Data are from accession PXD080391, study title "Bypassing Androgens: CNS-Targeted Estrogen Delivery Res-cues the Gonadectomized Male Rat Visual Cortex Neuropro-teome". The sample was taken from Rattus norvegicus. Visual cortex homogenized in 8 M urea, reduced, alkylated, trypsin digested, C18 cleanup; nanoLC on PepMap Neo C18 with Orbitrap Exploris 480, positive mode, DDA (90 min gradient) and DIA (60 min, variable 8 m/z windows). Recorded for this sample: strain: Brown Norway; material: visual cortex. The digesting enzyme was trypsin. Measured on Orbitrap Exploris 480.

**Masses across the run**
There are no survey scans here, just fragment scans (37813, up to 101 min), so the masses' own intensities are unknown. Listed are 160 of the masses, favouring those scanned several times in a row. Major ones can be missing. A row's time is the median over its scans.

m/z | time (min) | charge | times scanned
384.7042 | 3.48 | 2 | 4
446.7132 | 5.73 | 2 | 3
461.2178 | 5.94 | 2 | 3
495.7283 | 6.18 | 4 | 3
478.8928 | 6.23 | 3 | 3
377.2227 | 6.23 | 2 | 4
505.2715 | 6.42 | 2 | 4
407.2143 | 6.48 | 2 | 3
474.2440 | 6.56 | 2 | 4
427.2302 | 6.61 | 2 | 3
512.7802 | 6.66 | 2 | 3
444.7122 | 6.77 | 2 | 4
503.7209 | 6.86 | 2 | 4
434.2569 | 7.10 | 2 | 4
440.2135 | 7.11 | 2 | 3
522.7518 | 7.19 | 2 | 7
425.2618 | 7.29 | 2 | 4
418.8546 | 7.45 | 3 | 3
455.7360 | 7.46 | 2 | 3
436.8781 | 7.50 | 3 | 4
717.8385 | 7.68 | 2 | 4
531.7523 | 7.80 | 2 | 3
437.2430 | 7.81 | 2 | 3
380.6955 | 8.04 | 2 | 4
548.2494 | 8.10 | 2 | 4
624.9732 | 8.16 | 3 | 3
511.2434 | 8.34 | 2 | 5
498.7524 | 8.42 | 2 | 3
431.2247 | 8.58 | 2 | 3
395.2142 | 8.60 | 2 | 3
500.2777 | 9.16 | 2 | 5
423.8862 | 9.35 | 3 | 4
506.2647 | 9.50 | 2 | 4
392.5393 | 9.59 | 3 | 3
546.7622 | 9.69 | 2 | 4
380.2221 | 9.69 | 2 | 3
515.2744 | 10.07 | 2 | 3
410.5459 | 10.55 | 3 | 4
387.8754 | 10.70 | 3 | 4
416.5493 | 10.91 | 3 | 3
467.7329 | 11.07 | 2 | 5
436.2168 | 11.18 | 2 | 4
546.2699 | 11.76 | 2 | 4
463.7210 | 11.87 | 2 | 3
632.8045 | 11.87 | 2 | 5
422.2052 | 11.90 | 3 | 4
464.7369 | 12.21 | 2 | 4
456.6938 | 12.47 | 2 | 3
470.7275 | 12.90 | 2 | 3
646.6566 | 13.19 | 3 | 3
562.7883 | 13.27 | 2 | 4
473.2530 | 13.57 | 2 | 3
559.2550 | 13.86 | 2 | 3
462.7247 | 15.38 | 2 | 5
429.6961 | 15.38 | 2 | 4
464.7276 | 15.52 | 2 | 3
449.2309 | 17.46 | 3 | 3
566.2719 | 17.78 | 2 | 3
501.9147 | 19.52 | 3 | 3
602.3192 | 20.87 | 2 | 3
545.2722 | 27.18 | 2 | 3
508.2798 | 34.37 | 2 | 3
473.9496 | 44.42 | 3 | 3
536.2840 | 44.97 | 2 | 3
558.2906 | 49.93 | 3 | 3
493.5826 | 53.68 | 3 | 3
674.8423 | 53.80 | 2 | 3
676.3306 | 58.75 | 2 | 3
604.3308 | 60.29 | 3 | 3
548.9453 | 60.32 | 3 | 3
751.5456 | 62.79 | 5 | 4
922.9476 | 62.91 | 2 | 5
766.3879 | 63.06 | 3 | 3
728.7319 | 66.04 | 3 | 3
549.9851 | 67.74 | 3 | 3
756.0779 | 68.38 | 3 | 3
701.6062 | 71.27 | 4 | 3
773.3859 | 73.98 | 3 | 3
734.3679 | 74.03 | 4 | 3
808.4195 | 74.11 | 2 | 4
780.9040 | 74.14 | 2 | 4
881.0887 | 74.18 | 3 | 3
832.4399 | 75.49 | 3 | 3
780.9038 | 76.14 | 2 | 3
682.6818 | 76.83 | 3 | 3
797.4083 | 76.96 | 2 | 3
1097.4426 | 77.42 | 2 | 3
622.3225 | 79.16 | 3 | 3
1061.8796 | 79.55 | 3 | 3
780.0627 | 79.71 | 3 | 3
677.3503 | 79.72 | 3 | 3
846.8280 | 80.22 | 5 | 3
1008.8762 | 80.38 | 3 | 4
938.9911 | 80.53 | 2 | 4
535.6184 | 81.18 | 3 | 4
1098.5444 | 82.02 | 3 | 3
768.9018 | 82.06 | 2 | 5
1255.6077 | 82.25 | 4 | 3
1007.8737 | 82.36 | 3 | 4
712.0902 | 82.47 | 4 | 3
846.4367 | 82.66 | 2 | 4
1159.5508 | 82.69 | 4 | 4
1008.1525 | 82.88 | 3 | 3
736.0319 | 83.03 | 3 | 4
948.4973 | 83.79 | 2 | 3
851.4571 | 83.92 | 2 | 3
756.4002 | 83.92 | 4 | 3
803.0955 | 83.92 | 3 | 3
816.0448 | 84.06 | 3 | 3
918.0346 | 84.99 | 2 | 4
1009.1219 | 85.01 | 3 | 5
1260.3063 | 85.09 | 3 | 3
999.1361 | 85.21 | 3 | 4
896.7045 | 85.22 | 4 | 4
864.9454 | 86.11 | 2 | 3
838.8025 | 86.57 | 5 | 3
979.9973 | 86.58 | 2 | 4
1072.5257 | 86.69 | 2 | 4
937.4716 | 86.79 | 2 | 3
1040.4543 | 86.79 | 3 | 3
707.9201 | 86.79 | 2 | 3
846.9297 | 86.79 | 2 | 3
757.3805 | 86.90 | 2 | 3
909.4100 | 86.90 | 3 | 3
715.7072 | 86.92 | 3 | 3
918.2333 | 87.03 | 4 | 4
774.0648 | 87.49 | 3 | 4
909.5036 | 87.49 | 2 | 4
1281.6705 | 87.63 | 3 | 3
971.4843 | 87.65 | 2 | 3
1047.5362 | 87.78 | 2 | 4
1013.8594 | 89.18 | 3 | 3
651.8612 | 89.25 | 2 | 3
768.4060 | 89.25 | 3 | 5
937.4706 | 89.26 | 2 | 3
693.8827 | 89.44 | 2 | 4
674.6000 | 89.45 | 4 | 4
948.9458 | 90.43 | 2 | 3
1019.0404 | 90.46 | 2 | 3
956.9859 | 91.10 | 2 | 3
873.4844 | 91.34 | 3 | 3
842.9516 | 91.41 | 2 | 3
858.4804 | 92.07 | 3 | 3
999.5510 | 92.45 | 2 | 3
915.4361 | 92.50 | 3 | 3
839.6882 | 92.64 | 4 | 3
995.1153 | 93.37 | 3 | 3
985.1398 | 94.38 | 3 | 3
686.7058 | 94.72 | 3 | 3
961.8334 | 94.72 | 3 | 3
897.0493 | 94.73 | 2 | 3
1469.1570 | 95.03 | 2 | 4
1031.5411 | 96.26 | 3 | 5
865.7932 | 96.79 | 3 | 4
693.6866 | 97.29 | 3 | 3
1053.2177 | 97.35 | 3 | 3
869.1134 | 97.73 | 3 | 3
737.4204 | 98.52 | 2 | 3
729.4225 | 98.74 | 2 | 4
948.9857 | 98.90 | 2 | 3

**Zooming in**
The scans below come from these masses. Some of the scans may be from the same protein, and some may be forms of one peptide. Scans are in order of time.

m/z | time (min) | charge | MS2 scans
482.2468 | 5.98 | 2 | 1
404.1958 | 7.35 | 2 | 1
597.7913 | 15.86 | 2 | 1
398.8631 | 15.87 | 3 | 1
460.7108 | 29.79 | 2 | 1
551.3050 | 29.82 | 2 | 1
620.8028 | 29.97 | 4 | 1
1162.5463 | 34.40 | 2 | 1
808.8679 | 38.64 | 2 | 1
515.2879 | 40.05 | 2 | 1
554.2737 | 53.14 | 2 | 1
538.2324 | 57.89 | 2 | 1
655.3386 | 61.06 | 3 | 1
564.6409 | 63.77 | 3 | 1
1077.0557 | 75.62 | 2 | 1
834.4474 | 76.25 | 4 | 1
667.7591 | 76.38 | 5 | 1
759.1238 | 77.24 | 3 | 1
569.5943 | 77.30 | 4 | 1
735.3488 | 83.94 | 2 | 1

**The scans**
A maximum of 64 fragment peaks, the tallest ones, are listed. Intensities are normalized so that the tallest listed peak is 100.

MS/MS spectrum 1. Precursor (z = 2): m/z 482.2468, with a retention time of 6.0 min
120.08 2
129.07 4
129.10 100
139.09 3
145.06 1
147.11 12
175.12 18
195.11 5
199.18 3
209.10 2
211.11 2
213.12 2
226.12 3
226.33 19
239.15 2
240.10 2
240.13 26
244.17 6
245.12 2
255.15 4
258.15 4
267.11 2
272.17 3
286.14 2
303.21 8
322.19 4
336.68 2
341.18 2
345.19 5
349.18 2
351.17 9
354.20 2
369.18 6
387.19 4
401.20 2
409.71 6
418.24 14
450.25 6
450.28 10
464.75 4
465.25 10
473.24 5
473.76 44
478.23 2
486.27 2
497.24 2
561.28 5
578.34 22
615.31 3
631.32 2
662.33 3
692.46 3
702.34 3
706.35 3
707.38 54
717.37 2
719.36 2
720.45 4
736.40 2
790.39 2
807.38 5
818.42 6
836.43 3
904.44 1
Candidates:
#1 RTVEESSR, probability 90%
Protein: MAGUK p55 subfamily member 2 (Mpp2, D3ZAA9)
Matched peaks:
| m/z | ion |
|---|---|
| 175.12 | y(1)+ |
| 807.38 | y(7)+ |
| 473.24 | parent-H2O++ |
| 615.31 | b(5)+ |
| 706.35 | y(6)+ |
| 702.34 | b(6)+ |
| 349.18 | y(3)+ |
| 486.27 | b(4)+ |
| 245.12 | y(2)-NH3+ |
| 478.23 | y(4)+ |
Probably mixed in: EKEQFRK (2+, m/z 482.76): y(1)+ 147.11, b(2)+ 258.15, y(2)+ 303.21, b(3)+ 387.19, y(3)+ 450.28, y(4)+ 578.34, y(5)+ 707.38, b(6)+ 818.42

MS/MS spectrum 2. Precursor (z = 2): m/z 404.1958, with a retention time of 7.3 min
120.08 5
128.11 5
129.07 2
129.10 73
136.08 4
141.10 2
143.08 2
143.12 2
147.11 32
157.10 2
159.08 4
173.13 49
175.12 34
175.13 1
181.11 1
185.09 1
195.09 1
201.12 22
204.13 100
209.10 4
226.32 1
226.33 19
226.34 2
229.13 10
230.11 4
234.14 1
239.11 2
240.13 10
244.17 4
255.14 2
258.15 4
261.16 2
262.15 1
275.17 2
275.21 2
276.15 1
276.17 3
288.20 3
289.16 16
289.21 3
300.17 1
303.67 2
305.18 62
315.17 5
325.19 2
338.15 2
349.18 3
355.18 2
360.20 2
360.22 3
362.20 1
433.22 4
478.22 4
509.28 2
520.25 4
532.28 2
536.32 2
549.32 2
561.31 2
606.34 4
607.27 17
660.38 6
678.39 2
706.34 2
Relative to scan 1, the neutral mass is about 156.10 Da lighter. The peaks in common include that scan's y(1)+, y(3)+, y(4)+ and y(6)+.
Candidates:
#1 TVEESSR, probability 99%
Protein: MAGUK p55 subfamily member 2 (Mpp2, D3ZAA9)
Matched peaks:
| m/z | ion |
|---|---|
| 173.13 | a(2)+ |
| 175.12 | y(1)+ |
| 201.12 | b(2)+ |
| 607.27 | y(5)+ |
| 478.22 | y(4)+ |
| 349.18 | y(3)+ |
| 706.34 | y(6)+ |
| 262.15 | y(2)+ |

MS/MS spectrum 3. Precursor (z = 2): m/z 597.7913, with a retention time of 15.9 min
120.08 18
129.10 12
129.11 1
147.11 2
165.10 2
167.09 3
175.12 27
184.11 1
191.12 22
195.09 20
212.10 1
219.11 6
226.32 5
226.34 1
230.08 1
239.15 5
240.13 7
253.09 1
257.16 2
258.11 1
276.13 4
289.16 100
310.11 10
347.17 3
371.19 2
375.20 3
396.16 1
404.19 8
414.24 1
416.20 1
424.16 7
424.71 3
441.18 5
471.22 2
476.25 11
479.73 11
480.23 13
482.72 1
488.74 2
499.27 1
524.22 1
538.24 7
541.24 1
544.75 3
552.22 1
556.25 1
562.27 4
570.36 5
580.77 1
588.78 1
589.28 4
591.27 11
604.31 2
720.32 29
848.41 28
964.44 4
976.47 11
Candidates:
#1 AFQKEDTAER, probability 99%
Protein: Pro-MCH (Pmch, P14200)
Matched peaks:
| m/z | ion |
|---|---|
| 720.32 | y(6)+ |
| 848.41 | y(7)+ |
| 175.12 | y(1)+ |
| 191.12 | a(2)+ |
| 120.08 | Imm-F |
| 480.23 | y(8)-NH3++ |
| 591.27 | y(5)+ |
| 479.73 | y(8)-H2O++ |
| 476.25 | y(4)+ |
| 976.47 | y(8)+ |
| 219.11 | b(2)+ |
| 562.27 | y(9)++ |
| 276.13 | internal FQ |
| 589.28 | parent-NH3++ |
| 424.71 | y(7)++ |
| 347.17 | b(3)+ |
| 375.20 | y(3)+ |
| 488.74 | y(8)++ |
| 257.16 | internal QK |
| 604.31 | b(5)+ |
| 129.11 | Imm-R |
| 588.78 | parent-H2O++ |
| 416.20 | y(7)-NH3++ |

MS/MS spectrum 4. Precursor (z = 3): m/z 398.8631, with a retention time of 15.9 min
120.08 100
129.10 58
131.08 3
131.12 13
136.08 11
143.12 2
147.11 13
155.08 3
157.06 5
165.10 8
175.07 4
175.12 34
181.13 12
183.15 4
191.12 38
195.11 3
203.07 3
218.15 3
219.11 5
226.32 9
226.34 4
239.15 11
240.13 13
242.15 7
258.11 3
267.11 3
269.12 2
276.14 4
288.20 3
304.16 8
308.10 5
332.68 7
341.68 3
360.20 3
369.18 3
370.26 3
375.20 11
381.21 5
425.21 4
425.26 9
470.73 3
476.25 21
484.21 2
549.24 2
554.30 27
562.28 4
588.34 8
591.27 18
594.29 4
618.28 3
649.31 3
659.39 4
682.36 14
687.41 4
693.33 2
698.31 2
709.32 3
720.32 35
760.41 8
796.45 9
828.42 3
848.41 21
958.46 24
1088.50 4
The same neutral mass as scan 3, at another charge and at about the same time. Recurring here: that scan's b(2)+, y(1)+, y(3)+, y(4)+, y(5)+, y(6)+, y(7)+ and y(9)++.
Candidates:
#1 AFQKEDTAER, probability 99%
Protein: Pro-MCH (Pmch, P14200)
Matched peaks:
| m/z | ion |
|---|---|
| 120.08 | Imm-F |
| 191.12 | a(2)+ |
| 720.32 | y(6)+ |
| 175.12 | y(1)+ |
| 958.46 | y(8)-H2O+ |
| 476.25 | y(4)+ |
| 848.41 | y(7)+ |
| 591.27 | y(5)+ |
| 375.20 | y(3)+ |
| 304.16 | y(2)+ |
| 219.11 | b(2)+ |
| 276.14 | internal FQ |
| 562.28 | y(9)++ |

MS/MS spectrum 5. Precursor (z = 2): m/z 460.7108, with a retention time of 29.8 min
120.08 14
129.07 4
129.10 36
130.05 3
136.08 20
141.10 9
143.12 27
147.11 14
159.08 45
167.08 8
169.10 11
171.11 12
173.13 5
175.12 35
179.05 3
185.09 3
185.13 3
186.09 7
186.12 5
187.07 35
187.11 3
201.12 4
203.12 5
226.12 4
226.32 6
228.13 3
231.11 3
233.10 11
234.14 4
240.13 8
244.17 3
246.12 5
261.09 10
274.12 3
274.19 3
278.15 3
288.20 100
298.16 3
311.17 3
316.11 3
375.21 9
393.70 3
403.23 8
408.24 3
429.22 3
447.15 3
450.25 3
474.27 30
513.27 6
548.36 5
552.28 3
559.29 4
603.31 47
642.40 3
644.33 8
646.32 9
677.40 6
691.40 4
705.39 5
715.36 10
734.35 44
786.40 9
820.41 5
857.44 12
Candidates:
#1 GEMEADIR, probability 99%
Protein: MAGUK p55 subfamily member 2 (Mpp2, D3ZAA9)
Matched peaks:
| m/z | ion |
|---|---|
| 288.20 | y(2)+ |
| 603.31 | y(5)+ |
| 159.08 | a(2)+ |
| 734.35 | y(6)+ |
| 175.12 | y(1)+ |
| 187.07 | b(2)+ |
| 474.27 | y(4)+ |
| 233.10 | internal EM-CO |
| 261.09 | internal EM |
| 403.23 | y(3)+ |
| 447.15 | b(4)+ |
| 316.11 | internal EAD |
Probably mixed in: AVGQPAAAAGHFQR (3+, m/z 460.91): b(2)+ 171.11, b(3)+ 228.13, y(3)+ 450.25, y(5)+ 644.33, y(6)+ 715.36, y(7)+ 786.40, y(8)+ 857.44

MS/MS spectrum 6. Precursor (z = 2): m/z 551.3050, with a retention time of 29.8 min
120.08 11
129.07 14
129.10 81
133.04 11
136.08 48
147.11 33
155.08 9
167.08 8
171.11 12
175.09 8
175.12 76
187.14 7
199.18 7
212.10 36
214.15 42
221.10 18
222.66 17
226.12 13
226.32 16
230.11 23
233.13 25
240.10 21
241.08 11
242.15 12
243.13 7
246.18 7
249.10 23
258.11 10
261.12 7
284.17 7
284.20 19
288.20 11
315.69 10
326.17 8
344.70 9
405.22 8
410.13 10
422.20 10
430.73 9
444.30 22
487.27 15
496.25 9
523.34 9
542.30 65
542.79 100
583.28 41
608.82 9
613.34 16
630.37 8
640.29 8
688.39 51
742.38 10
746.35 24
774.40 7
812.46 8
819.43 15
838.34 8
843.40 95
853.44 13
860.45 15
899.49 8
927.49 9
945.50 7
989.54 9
Candidates:
#1 QLTEADLRR, probability 95%
Protein: MAGUK p55 subfamily member 2 (Mpp2, D3ZAA9)
Matched peaks:
| m/z | ion |
|---|---|
| 542.79 | parent-NH3++ |
| 175.12 | y(1)+ |
| 542.30 | parent-H2O++ |
| 214.15 | a(2)+ |
| 444.30 | y(3)+ |
| 613.34 | y(5)-NH3+ |
| 487.27 | y(8)++ |
| 860.45 | y(7)+ |
| 242.15 | b(2)+ |
| 315.69 | y(5)++ |
| 742.38 | y(6)-NH3+ |
| 430.73 | y(7)++ |
| 927.49 | b(8)+ |
| 326.17 | b(3)-NH3+ |
| 640.29 | b(6)-H2O+ |
| 899.49 | a(8)+ |
| 630.37 | y(5)+ |
Probably mixed in: QEPYSTGYR (2+, m/z 550.75): b(2)+ 258.11, y(4)+ 496.25, y(5)+ 583.28, y(6)+ 746.35, y(7)+ 843.40

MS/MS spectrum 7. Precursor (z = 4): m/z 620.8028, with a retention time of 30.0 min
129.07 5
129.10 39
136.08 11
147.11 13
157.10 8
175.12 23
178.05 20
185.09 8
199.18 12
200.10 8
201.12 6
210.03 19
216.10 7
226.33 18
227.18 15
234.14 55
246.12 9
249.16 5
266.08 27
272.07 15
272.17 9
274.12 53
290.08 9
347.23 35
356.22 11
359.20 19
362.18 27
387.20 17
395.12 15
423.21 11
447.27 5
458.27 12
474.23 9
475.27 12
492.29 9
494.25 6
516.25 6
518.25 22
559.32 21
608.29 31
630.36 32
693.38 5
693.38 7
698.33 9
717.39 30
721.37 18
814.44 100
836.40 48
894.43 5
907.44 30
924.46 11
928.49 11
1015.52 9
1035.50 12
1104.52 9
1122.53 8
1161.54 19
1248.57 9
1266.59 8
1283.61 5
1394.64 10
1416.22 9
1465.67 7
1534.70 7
Candidates:
#1 REHANIDAQSGSQASNPSATVSPR, probability 99%
Protein: NAD-dependent protein deacetylase sirtuin-2 (Sirt2, Q5RJQ4)
Matched peaks:
| m/z | ion |
|---|---|
| 814.44 | y(8)+ |
| 836.40 | b(7)+ |
| 630.36 | y(6)+ |
| 608.29 | b(5)+ |
| 907.44 | b(8)+ |
| 717.39 | y(7)+ |
| 175.12 | y(1)+ |
| 518.25 | b(9)++ |
| 559.32 | y(5)+ |
| 1161.54 | b(11)-H2O+ |
| 359.20 | y(3)+ |
| 721.37 | b(6)+ |
| 1035.50 | b(9)+ |
| 458.27 | y(4)+ |
| 423.21 | b(3)+ |
| 928.49 | y(9)+ |
| 1394.64 | b(13)+ |
| 1248.57 | b(12)-H2O+ |
| 1015.52 | y(10)+ |
| 272.17 | y(2)+ |
| 1104.52 | b(10)-H2O+ |
| 1122.53 | b(10)+ |
| 157.10 | internal PS-CO |
| 185.09 | internal PS |
| 1266.59 | b(12)+ |
| 200.10 | internal AQ |
| 1465.67 | b(14)+ |
| 216.10 | internal QS |
| 1534.70 | b(15)-H2O+ |
| 494.25 | b(4)+ |
| 201.12 | internal TV |
| 693.38 | a(6)+ |

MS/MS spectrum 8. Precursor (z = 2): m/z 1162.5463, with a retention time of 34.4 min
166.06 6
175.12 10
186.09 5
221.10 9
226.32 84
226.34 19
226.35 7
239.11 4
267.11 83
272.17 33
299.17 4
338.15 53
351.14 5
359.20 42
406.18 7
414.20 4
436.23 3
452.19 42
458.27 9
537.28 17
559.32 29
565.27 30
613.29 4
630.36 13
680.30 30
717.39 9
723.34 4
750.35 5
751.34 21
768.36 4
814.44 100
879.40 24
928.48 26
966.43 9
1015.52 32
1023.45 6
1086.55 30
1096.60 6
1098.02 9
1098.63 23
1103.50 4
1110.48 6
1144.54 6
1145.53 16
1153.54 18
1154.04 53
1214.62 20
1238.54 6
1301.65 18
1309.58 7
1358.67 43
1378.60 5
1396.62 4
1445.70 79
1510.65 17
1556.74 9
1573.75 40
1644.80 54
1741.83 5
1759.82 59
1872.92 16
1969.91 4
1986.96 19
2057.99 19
Against scan 7, the neutral mass is about 156.10 Da lighter. Recurring here: scan 7's y(3)+, y(4)+, y(5)+, y(6)+, y(7)+, y(8)+, y(9)+ and y(10)+. Shifted by that mass: scan 7's b(3)+ to 267.11 (b(2)+ here), b(4)+ to 338.15 (b(3)+ here), b(5)+ to 452.19 (b(4)+ here), b(6)+ to 565.27 (b(5)+ here), b(7)+ to 680.30 (b(6)+ here).
Candidates:
#1 EHANIDAQSGSQASNPSATVSPR, probability 99%
Protein: NAD-dependent protein deacetylase sirtuin-2 (Sirt2, Q5RJQ4)
Matched peaks:
| m/z | ion |
|---|---|
| 814.44 | y(8)+ |
| 267.11 | b(2)+ |
| 1445.70 | y(15)+ |
| 1759.82 | y(18)+ |
| 1644.80 | y(17)+ |
| 1154.04 | parent-NH3++ |
| 338.15 | b(3)+ |
| 1358.67 | y(14)+ |
| 452.19 | b(4)+ |
| 359.20 | y(3)+ |
| 1573.75 | y(16)+ |
| 272.17 | y(2)+ |
| 1015.52 | y(10)+ |
| 1086.55 | y(11)+ |
| 565.27 | b(5)+ |
| 680.30 | b(6)+ |
| 559.32 | y(5)+ |
| 928.48 | y(9)+ |
| 879.40 | b(8)+ |
| 751.34 | b(7)+ |
| 1214.62 | y(12)+ |
| 1986.96 | y(20)+ |
| 2057.99 | y(21)+ |
| 1153.54 | parent-H2O++ |
| 1301.65 | y(13)+ |
| 1510.65 | b(15)+ |
| 537.28 | a(5)+ |
| 1872.92 | y(19)+ |
| 630.36 | y(6)+ |
| 175.12 | y(1)+ |
| 1556.74 | y(16)-NH3+ |
| 966.43 | b(9)+ |
| 458.27 | y(4)+ |
| 717.39 | y(7)+ |
| 1098.02 | y(22)++ |
| 1309.58 | b(13)+ |
| 1023.45 | b(10)+ |
| 1238.54 | b(12)+ |
| 1110.48 | b(11)+ |
| 1378.60 | b(14)-H2O+ |
| 186.09 | internal AN |
| 1969.91 | y(20)-NH3+ |
| 239.11 | a(2)+ |
| 299.17 | internal ANI |
| 414.20 | internal ANID |
| 723.34 | a(7)+ |
| 1396.62 | b(14)+ |
| 436.23 | internal HANI |

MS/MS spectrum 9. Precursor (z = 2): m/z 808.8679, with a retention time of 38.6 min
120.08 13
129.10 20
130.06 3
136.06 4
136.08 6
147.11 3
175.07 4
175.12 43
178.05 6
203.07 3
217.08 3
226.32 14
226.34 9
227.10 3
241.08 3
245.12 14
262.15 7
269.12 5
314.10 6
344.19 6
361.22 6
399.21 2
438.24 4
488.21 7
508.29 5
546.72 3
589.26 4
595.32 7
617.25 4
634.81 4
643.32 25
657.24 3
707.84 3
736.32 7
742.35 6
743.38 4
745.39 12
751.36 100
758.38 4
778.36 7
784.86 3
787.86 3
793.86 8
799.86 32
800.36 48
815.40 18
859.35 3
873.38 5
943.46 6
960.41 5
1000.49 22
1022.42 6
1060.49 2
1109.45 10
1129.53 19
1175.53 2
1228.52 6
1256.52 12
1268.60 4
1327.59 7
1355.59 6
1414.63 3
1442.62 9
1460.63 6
Candidates:
#1 DSEREGQGYSFVSR, probability 99%
Protein: MAGUK p55 subfamily member 2 (Mpp2, D3ZAA9)
Matched peaks:
| m/z | ion |
|---|---|
| 751.36 | y(13)++ |
| 800.36 | parent-NH3++ |
| 175.12 | y(1)+ |
| 799.86 | parent-H2O++ |
| 643.32 | y(11)++ |
| 1000.49 | y(9)+ |
| 1129.53 | y(10)+ |
| 815.40 | y(7)+ |
| 245.12 | y(2)-NH3+ |
| 120.08 | Imm-F |
| 1256.52 | b(11)+ |
| 1109.45 | b(10)+ |
| 1442.62 | b(13)+ |
| 595.32 | y(5)+ |
| 1327.59 | a(12)+ |
| 262.15 | y(2)+ |
| 488.21 | b(4)+ |
| 742.35 | y(13)-H2O++ |
| 136.08 | Imm-Y |
| 1355.59 | b(12)+ |
| 314.10 | b(3)-H2O+ |
| 344.19 | y(3)-NH3+ |
| 1228.52 | a(11)+ |
| 361.22 | y(3)+ |
| 1022.42 | b(9)+ |
| 943.46 | y(8)+ |
| 508.29 | y(4)+ |
| 758.38 | y(6)+ |
| 634.81 | y(11)-NH3++ |
| 617.25 | b(5)+ |
| 175.07 | a(2)+ |
| 1268.60 | y(11)-NH3+ |
| 589.26 | a(5)+ |
| 859.35 | b(8)+ |
| 217.08 | internal SE |
| 1414.63 | a(13)+ |
| 707.84 | y(12)++ |
| 203.07 | b(2)+ |
| 657.24 | b(6)-NH3+ |

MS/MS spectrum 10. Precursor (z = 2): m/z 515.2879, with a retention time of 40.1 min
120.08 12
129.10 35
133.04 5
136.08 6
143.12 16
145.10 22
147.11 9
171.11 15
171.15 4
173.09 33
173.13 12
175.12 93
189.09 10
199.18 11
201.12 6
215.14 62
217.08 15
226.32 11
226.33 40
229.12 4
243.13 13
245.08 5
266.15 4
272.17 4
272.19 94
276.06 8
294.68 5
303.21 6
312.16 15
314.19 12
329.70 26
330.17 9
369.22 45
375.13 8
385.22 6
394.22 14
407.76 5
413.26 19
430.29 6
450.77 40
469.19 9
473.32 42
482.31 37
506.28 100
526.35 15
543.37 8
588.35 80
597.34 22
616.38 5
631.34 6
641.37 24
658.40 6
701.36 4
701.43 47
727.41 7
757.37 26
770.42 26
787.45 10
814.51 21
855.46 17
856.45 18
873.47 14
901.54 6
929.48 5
Candidates:
#1 ELEDLVRR, probability 99%
Protein: NAD-dependent protein deacetylase sirtuin-2 (Sirt2, Q5RJQ4)
Matched peaks:
| m/z | ion |
|---|---|
| 506.28 | parent-H2O++ |
| 272.19 | y(4)++ |
| 175.12 | y(1)+ |
| 215.14 | a(2)+ |
| 450.77 | y(7)++ |
| 329.70 | y(5)++ |
| 770.42 | y(6)-NH3+ |
| 641.37 | y(5)-NH3+ |
| 413.26 | y(3)-NH3+ |
| 855.46 | b(7)+ |
| 526.35 | y(4)-NH3+ |
| 394.22 | y(6)++ |
| 243.13 | b(2)+ |
| 314.19 | y(2)-NH3+ |
| 787.45 | y(6)+ |
| 469.19 | b(4)-H2O+ |
| 543.37 | y(4)+ |
| 430.29 | y(3)+ |
| 658.40 | y(5)+ |
| 201.12 | internal DL-CO |
| 385.22 | y(6)-H2O++ |
| 245.08 | internal ED |
| 229.12 | internal DL |
Probably mixed in: ESLIDGIKR (2+, m/z 515.80): b(2)+ 217.08, y(2)+ 303.21, b(3)+ 330.17, y(4)+ 473.32, y(5)+ 588.35, y(6)+ 701.43, y(7)+ 814.51, y(8)+ 901.54

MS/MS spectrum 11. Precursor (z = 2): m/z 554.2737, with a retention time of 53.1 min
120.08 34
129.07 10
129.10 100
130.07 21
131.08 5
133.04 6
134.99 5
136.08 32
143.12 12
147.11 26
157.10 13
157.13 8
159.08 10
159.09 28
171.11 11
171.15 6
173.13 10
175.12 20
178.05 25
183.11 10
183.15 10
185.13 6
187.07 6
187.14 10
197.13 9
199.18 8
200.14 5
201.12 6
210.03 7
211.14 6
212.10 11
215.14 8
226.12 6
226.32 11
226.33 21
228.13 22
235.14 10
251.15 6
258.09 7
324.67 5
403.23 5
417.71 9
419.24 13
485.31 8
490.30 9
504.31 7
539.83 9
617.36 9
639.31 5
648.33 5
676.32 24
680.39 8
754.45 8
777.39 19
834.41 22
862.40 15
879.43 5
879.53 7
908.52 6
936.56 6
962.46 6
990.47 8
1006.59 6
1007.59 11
Candidates:
#1 VYRPC[+57.0215]WQV, probability 90%
Protein: Pro-MCH (Pmch, P14200)
Matched peaks:
| m/z | ion |
|---|---|
| 136.08 | Imm-Y |
| 159.09 | Imm-W |
| 676.32 | b(5)+ |
| 228.13 | y(2)-H2O+ |
| 834.41 | a(6)+ |
| 862.40 | b(6)+ |
| 419.24 | b(3)+ |
| 235.14 | a(2)+ |
| 990.47 | b(7)+ |
| 133.04 | Imm-C(cam) |
| 962.46 | a(7)+ |
| 648.33 | a(5)+ |

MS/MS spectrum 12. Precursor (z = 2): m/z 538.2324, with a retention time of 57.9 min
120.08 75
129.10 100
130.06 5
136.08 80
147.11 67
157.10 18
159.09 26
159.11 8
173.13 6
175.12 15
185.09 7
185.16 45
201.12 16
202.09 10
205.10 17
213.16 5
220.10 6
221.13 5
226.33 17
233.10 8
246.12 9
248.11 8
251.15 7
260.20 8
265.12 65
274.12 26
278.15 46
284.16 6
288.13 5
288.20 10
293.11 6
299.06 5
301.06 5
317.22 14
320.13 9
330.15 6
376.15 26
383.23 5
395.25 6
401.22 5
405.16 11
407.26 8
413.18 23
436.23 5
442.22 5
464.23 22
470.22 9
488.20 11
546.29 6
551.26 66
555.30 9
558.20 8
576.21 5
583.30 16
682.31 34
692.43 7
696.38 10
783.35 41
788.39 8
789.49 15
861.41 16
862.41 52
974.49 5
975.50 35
Candidates:
#1 EYTMSWMK, probability 99%
Protein: NAD-dependent protein deacetylase sirtuin-2 (Sirt2, Q5RJQ4)
Matched peaks:
| m/z | ion |
|---|---|
| 129.10 | y(1)-H2O+ |
| 136.08 | Imm-Y |
| 147.11 | y(1)+ |
| 551.26 | y(4)+ |
| 265.12 | a(2)+ |
| 278.15 | y(2)+ |
| 783.35 | y(6)+ |
| 682.31 | y(5)+ |
| 376.15 | b(3)-H2O+ |
| 159.09 | Imm-W |
| 464.23 | y(3)+ |
| 405.16 | internal MSW |
| 320.13 | internal TMS |
| 293.11 | b(2)+ |
Probably mixed in: FGQHLIKPSVVFLK (3+, m/z 538.32): y(2)+ 260.20, y(3)+ 407.26, b(4)+ 470.22, b(5)+ 583.30, y(6)+ 692.43, b(6)+ 696.38, y(7)+ 789.49

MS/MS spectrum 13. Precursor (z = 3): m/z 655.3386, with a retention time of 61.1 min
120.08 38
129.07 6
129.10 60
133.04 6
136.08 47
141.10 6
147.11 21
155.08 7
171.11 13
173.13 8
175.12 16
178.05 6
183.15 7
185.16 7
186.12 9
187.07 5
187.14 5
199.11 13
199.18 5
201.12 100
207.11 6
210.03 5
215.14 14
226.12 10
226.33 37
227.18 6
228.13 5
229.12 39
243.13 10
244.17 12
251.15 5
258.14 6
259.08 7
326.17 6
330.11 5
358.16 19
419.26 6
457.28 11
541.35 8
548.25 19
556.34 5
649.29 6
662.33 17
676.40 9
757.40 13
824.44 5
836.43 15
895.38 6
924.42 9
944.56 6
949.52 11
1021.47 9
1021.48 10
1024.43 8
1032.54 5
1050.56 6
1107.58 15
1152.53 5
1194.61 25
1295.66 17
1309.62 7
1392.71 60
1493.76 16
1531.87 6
Candidates:
#1 DLELTPTSGTLC[+57.0215]GSLSGKK, probability 99%
Protein: MAGUK p55 subfamily member 2 (Mpp2, D3ZAA9)
Matched peaks:
| m/z | ion |
|---|---|
| 201.12 | a(2)+ |
| 129.10 | y(1)-H2O+ |
| 1392.71 | y(14)+ |
| 229.12 | b(2)+ |
| 1194.61 | y(12)+ |
| 147.11 | y(1)+ |
| 358.16 | b(3)+ |
| 1295.66 | y(13)+ |
| 1493.76 | y(15)+ |
| 1107.58 | y(11)+ |
| 836.43 | y(8)+ |
| 215.14 | internal LT |
| 171.11 | internal TP-CO |
| 199.11 | internal TP |
| 949.52 | y(9)+ |
| 243.13 | internal LE |
| 676.40 | y(7)+ |
| 186.12 | internal GK |
| 1050.56 | y(10)+ |
| 258.14 | internal GSL |
| 133.04 | Imm-C(cam) |
| 419.26 | y(4)+ |
| 187.14 | internal LT-CO |

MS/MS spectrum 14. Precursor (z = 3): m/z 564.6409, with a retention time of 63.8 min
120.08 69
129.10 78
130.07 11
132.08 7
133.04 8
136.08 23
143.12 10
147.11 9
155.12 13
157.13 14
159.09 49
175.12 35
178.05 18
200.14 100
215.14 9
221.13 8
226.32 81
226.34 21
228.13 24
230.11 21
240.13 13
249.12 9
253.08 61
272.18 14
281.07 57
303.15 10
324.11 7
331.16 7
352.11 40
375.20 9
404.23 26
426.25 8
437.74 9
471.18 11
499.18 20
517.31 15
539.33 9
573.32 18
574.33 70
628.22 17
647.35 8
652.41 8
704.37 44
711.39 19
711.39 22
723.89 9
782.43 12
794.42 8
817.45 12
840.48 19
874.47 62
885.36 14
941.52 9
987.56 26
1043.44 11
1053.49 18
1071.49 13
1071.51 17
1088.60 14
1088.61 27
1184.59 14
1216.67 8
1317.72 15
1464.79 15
Candidates:
#1 NLFTQTLGLGSQKER, probability 99%
Protein: NAD-dependent protein deacetylase sirtuin-2 (Sirt2, Q5RJQ4)
Matched peaks:
| m/z | ion |
|---|---|
| 200.14 | a(2)+ |
| 120.08 | Imm-F |
| 874.47 | y(8)+ |
| 704.37 | y(6)+ |
| 175.12 | y(1)+ |
| 1088.61 | y(10)+ |
| 987.56 | y(9)+ |
| 228.13 | b(2)+ |
| 1317.72 | y(12)+ |
| 1464.79 | y(13)+ |
| 817.45 | y(7)+ |
| 437.74 | y(8)++ |
| 375.20 | b(3)+ |
| 723.89 | y(13)-H2O++ |
| 647.35 | y(5)+ |
| 1216.67 | y(11)+ |
| 331.16 | internal TQT |

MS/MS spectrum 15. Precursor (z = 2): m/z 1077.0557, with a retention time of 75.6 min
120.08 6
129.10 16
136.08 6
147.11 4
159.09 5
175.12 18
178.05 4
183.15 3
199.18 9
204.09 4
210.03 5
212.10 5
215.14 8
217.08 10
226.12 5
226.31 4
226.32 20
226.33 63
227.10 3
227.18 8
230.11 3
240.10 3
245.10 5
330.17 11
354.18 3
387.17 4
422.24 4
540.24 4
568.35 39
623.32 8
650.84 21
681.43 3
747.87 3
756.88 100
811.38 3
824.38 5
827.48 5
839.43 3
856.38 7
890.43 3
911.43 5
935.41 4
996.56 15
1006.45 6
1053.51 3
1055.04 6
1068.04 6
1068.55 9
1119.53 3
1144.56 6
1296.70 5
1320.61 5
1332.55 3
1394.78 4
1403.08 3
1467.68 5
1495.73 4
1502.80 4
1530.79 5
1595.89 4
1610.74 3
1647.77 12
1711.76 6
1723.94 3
Candidates:
#1 LILWDPDRYGTTVPYTSR, probability 90%
Protein: MAGUK p55 subfamily member 2 (Mpp2, D3ZAA9)
Matched peaks:
| m/z | ion |
|---|---|
| 756.88 | y(13)++ |
| 650.84 | y(11)++ |
| 175.12 | y(1)+ |
| 1068.55 | parent-NH3++ |
| 199.18 | a(2)+ |
| 623.32 | y(5)+ |
| 227.18 | b(2)+ |
| 1144.56 | y(10)+ |
| 136.08 | Imm-Y |
| 1068.04 | parent-H2O++ |
| 159.09 | Imm-W |
| 1530.79 | b(13)+ |
| 1502.80 | a(13)+ |
| 1495.73 | y(13)-NH3+ |
| 747.87 | y(13)-H2O++ |
| 1610.74 | y(14)-NH3+ |

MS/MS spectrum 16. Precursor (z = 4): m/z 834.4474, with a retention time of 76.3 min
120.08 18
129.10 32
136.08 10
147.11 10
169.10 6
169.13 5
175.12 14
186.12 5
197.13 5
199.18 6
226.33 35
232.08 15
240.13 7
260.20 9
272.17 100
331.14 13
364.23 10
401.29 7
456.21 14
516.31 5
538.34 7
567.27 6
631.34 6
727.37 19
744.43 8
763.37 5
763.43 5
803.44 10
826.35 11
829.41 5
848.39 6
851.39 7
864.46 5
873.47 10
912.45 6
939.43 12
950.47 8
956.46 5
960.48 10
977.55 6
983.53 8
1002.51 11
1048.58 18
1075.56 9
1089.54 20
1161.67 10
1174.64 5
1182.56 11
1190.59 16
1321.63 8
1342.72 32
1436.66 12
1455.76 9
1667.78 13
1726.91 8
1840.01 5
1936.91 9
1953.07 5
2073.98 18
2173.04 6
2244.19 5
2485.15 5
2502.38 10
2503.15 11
Candidates:
#1 ILHGGMVAQQGLLHVGDIIKEVNGQPVGSDPR, probability 90%
Protein: MAGUK p55 subfamily member 2 (Mpp2, D3ZAA9)
Matched peaks:
| m/z | ion |
|---|---|
| 272.17 | y(2)+ |
| 727.37 | y(7)+ |
| 175.12 | y(1)+ |
| 456.21 | internal PVGSD |
| 364.23 | b(3)+ |
| 983.53 | b(29)+++ |
| 1726.91 | b(17)+ |
| 199.18 | a(2)+ |
| 912.45 | y(9)+ |
| 1953.07 | b(19)+ |

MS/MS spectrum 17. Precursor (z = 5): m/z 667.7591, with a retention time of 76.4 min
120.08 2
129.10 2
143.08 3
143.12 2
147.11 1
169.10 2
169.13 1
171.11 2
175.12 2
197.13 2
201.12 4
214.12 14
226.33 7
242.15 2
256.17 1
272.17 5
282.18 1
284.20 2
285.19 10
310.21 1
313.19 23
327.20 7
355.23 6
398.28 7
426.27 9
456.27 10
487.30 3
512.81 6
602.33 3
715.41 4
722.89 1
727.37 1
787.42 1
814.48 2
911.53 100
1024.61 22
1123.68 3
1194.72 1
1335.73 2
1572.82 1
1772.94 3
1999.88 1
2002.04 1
The same neutral mass as scan 16, in a different charge state and at about the same time. The peaks in common include that scan's y(1)+, y(2)+ and y(7)+.
Candidates:
#1 ILHGGMVAQQGLLHVGDIIKEVNGQPVGSDPR, probability 60%
Protein: MAGUK p55 subfamily member 2 (Mpp2, D3ZAA9), if the peptide is right
Matched peaks:
| m/z | ion |
|---|---|
| 272.17 | y(2)+ |
| 175.12 | y(1)+ |
| 727.37 | y(7)+ |

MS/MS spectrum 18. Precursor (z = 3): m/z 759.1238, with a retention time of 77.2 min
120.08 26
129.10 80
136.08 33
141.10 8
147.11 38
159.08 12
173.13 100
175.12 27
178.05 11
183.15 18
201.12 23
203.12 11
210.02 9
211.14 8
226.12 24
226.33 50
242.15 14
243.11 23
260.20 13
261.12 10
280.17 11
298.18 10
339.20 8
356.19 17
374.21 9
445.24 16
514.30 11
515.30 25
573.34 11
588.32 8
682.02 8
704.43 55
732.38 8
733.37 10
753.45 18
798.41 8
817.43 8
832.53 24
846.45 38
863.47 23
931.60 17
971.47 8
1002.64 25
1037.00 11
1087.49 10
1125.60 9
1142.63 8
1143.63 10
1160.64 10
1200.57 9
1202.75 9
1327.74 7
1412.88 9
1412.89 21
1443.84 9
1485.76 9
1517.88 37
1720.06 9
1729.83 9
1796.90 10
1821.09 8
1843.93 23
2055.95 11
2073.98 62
Candidates:
#1 QNLVTHGLPLSLAVKPYLALK, probability 99%
Protein: Pro-MCH (Pmch, P14200)
Matched peaks:
| m/z | ion |
|---|---|
| 129.10 | y(1)-H2O+ |
| 704.43 | y(6)+ |
| 147.11 | y(1)+ |
| 846.45 | b(8)-NH3+ |
| 136.08 | Imm-Y |
| 1002.64 | y(9)+ |
| 832.53 | y(7)+ |
| 243.11 | b(2)+ |
| 863.47 | b(8)+ |
| 1412.89 | y(13)+ |
| 753.45 | parent-NH3+++ |
| 931.60 | y(8)+ |
| 356.19 | b(3)+ |
| 445.24 | internal PYLA |
| 260.20 | y(2)+ |
| 280.17 | internal PLS-H2O |
| 1143.63 | b(11)-NH3+ |
| 733.37 | b(7)-NH3+ |
| 1160.64 | b(11)+ |
| 298.18 | internal PLS |
| 1443.84 | b(14)+ |
| 1720.06 | y(16)+ |
| 1202.75 | y(11)+ |
| 374.21 | internal PYL |
| 732.38 | b(7)-H2O+ |
| 1821.09 | y(17)+ |
| 1142.63 | b(11)-H2O+ |
| 1327.74 | b(13)-NH3+ |

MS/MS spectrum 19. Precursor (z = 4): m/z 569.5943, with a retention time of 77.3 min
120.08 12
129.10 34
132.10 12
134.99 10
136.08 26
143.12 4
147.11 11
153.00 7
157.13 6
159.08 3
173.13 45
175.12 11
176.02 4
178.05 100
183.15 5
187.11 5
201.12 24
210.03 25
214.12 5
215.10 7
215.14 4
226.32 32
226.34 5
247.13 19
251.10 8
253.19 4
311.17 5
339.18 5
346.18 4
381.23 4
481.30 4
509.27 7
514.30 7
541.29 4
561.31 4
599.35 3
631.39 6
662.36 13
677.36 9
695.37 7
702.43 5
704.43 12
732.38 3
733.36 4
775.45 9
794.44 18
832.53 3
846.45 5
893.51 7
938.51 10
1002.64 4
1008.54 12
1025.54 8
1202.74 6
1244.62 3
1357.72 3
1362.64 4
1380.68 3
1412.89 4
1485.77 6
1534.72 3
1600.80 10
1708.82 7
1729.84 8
Same neutral mass as scan 18, at another charge and at about the same time. The peaks in common include that scan's y(1)+, y(6)+, y(7)+, y(9)+, y(11)+ and y(13)+.
Candidates:
#1 QNLVTHGLPLSLAVKPYLALK, probability 90%
Protein: Pro-MCH (Pmch, P14200)
Matched peaks:
| m/z | ion |
|---|---|
| 129.10 | y(1)-H2O+ |
| 136.08 | Imm-Y |
| 704.43 | y(6)+ |
| 147.11 | y(1)+ |
| 1202.74 | y(11)+ |
| 846.45 | b(8)-NH3+ |
| 733.36 | b(7)-NH3+ |
| 1412.89 | y(13)+ |
| 1002.64 | y(9)+ |
| 732.38 | b(7)-H2O+ |
| 832.53 | y(7)+ |

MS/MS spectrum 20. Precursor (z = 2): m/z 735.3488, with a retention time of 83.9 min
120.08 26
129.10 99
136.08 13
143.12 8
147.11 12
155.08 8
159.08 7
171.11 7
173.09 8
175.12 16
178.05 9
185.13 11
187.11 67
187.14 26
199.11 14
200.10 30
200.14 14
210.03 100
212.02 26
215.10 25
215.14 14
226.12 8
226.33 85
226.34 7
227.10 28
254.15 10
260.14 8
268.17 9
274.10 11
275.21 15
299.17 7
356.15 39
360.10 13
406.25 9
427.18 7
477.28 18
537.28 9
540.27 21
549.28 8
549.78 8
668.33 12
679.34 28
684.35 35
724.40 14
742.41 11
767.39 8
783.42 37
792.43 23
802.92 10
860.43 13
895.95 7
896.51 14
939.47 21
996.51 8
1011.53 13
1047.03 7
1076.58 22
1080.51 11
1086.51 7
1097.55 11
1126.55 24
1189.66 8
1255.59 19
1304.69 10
Candidates:
#1 N[+0.9840]VEDDIVFNTFR, probability 98%
Protein: Pro-MCH (Pmch, P14200)
Matched peaks:
| m/z | ion |
|---|---|
| 187.11 | a(2)+ |
| 783.42 | y(6)+ |
| 684.35 | y(5)+ |
| 120.08 | Imm-F |
| 215.10 | b(2)+ |
| 1126.55 | y(9)+ |
| 1255.59 | y(10)+ |
| 175.12 | y(1)+ |
| 896.51 | y(7)+ |
| 360.10 | internal EDD |
| 1011.53 | y(8)+ |
| 537.28 | y(4)+ |

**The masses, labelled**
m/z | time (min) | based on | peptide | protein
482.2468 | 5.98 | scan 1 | RTVEESSR | Mpp2
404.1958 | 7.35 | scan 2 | TVEESSR | Mpp2
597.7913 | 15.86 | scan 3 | AFQKEDTAER | Pmch
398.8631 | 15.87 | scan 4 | AFQKEDTAER | Pmch
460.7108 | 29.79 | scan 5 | GEMEADIR | Mpp2
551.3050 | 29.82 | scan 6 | QLTEADLRR | Mpp2
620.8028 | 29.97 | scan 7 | REHANIDAQSGSQASNPSATVSPR | Sirt2
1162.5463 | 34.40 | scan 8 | EHANIDAQSGSQASNPSATVSPR | Sirt2
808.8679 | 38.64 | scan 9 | DSEREGQGYSFVSR | Mpp2
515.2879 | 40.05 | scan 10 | ELEDLVRR | Sirt2
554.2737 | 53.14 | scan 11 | VYRPC[+57.0215]WQV | Pmch
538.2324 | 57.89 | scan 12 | EYTMSWMK | Sirt2
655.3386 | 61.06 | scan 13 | DLELTPTSGTLC[+57.0215]GSLSGKK | Mpp2
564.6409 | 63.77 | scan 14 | NLFTQTLGLGSQKER | Sirt2
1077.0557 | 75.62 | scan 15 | LILWDPDRYGTTVPYTSR | Mpp2
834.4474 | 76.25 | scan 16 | ILHGGMVAQQGLLHVGDIIKEVNGQPVGSDPR | Mpp2
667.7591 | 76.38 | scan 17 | ILHGGMVAQQGLLHVGDIIKEVNGQPVGSDPR (uncertain) | Mpp2, if the peptide is right
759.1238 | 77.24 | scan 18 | QNLVTHGLPLSLAVKPYLALK | Pmch
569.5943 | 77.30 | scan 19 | QNLVTHGLPLSLAVKPYLALK | Pmch
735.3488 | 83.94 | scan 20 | N[+0.9840]VEDDIVFNTFR | Pmch

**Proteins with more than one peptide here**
- Scans 1, 2, 5, 6, 9, 13, 15 and 16: 8 peptides of MAGUK p55 subfamily member 2 (Mpp2, D3ZAA9). These scans cover residues 167-198, 299-317, 370-387, 391-412 and 492-507 of its 552 residues. Scan 17 may belong here too.
- Scans 3, 4, 11, 18, 19 and 20: 4 peptides of Pro-MCH (Pmch, P14200). These scans cover residues 32-43, 47-56, 89-109 and 158-165 of its 165 residues.
- Scans 7, 8, 10, 12 and 14: 5 peptides of NAD-dependent protein deacetylase sirtuin-2 (Sirt2, Q5RJQ4). These scans cover residues 6-20, 166-173 and 302-332 of its 350 residues.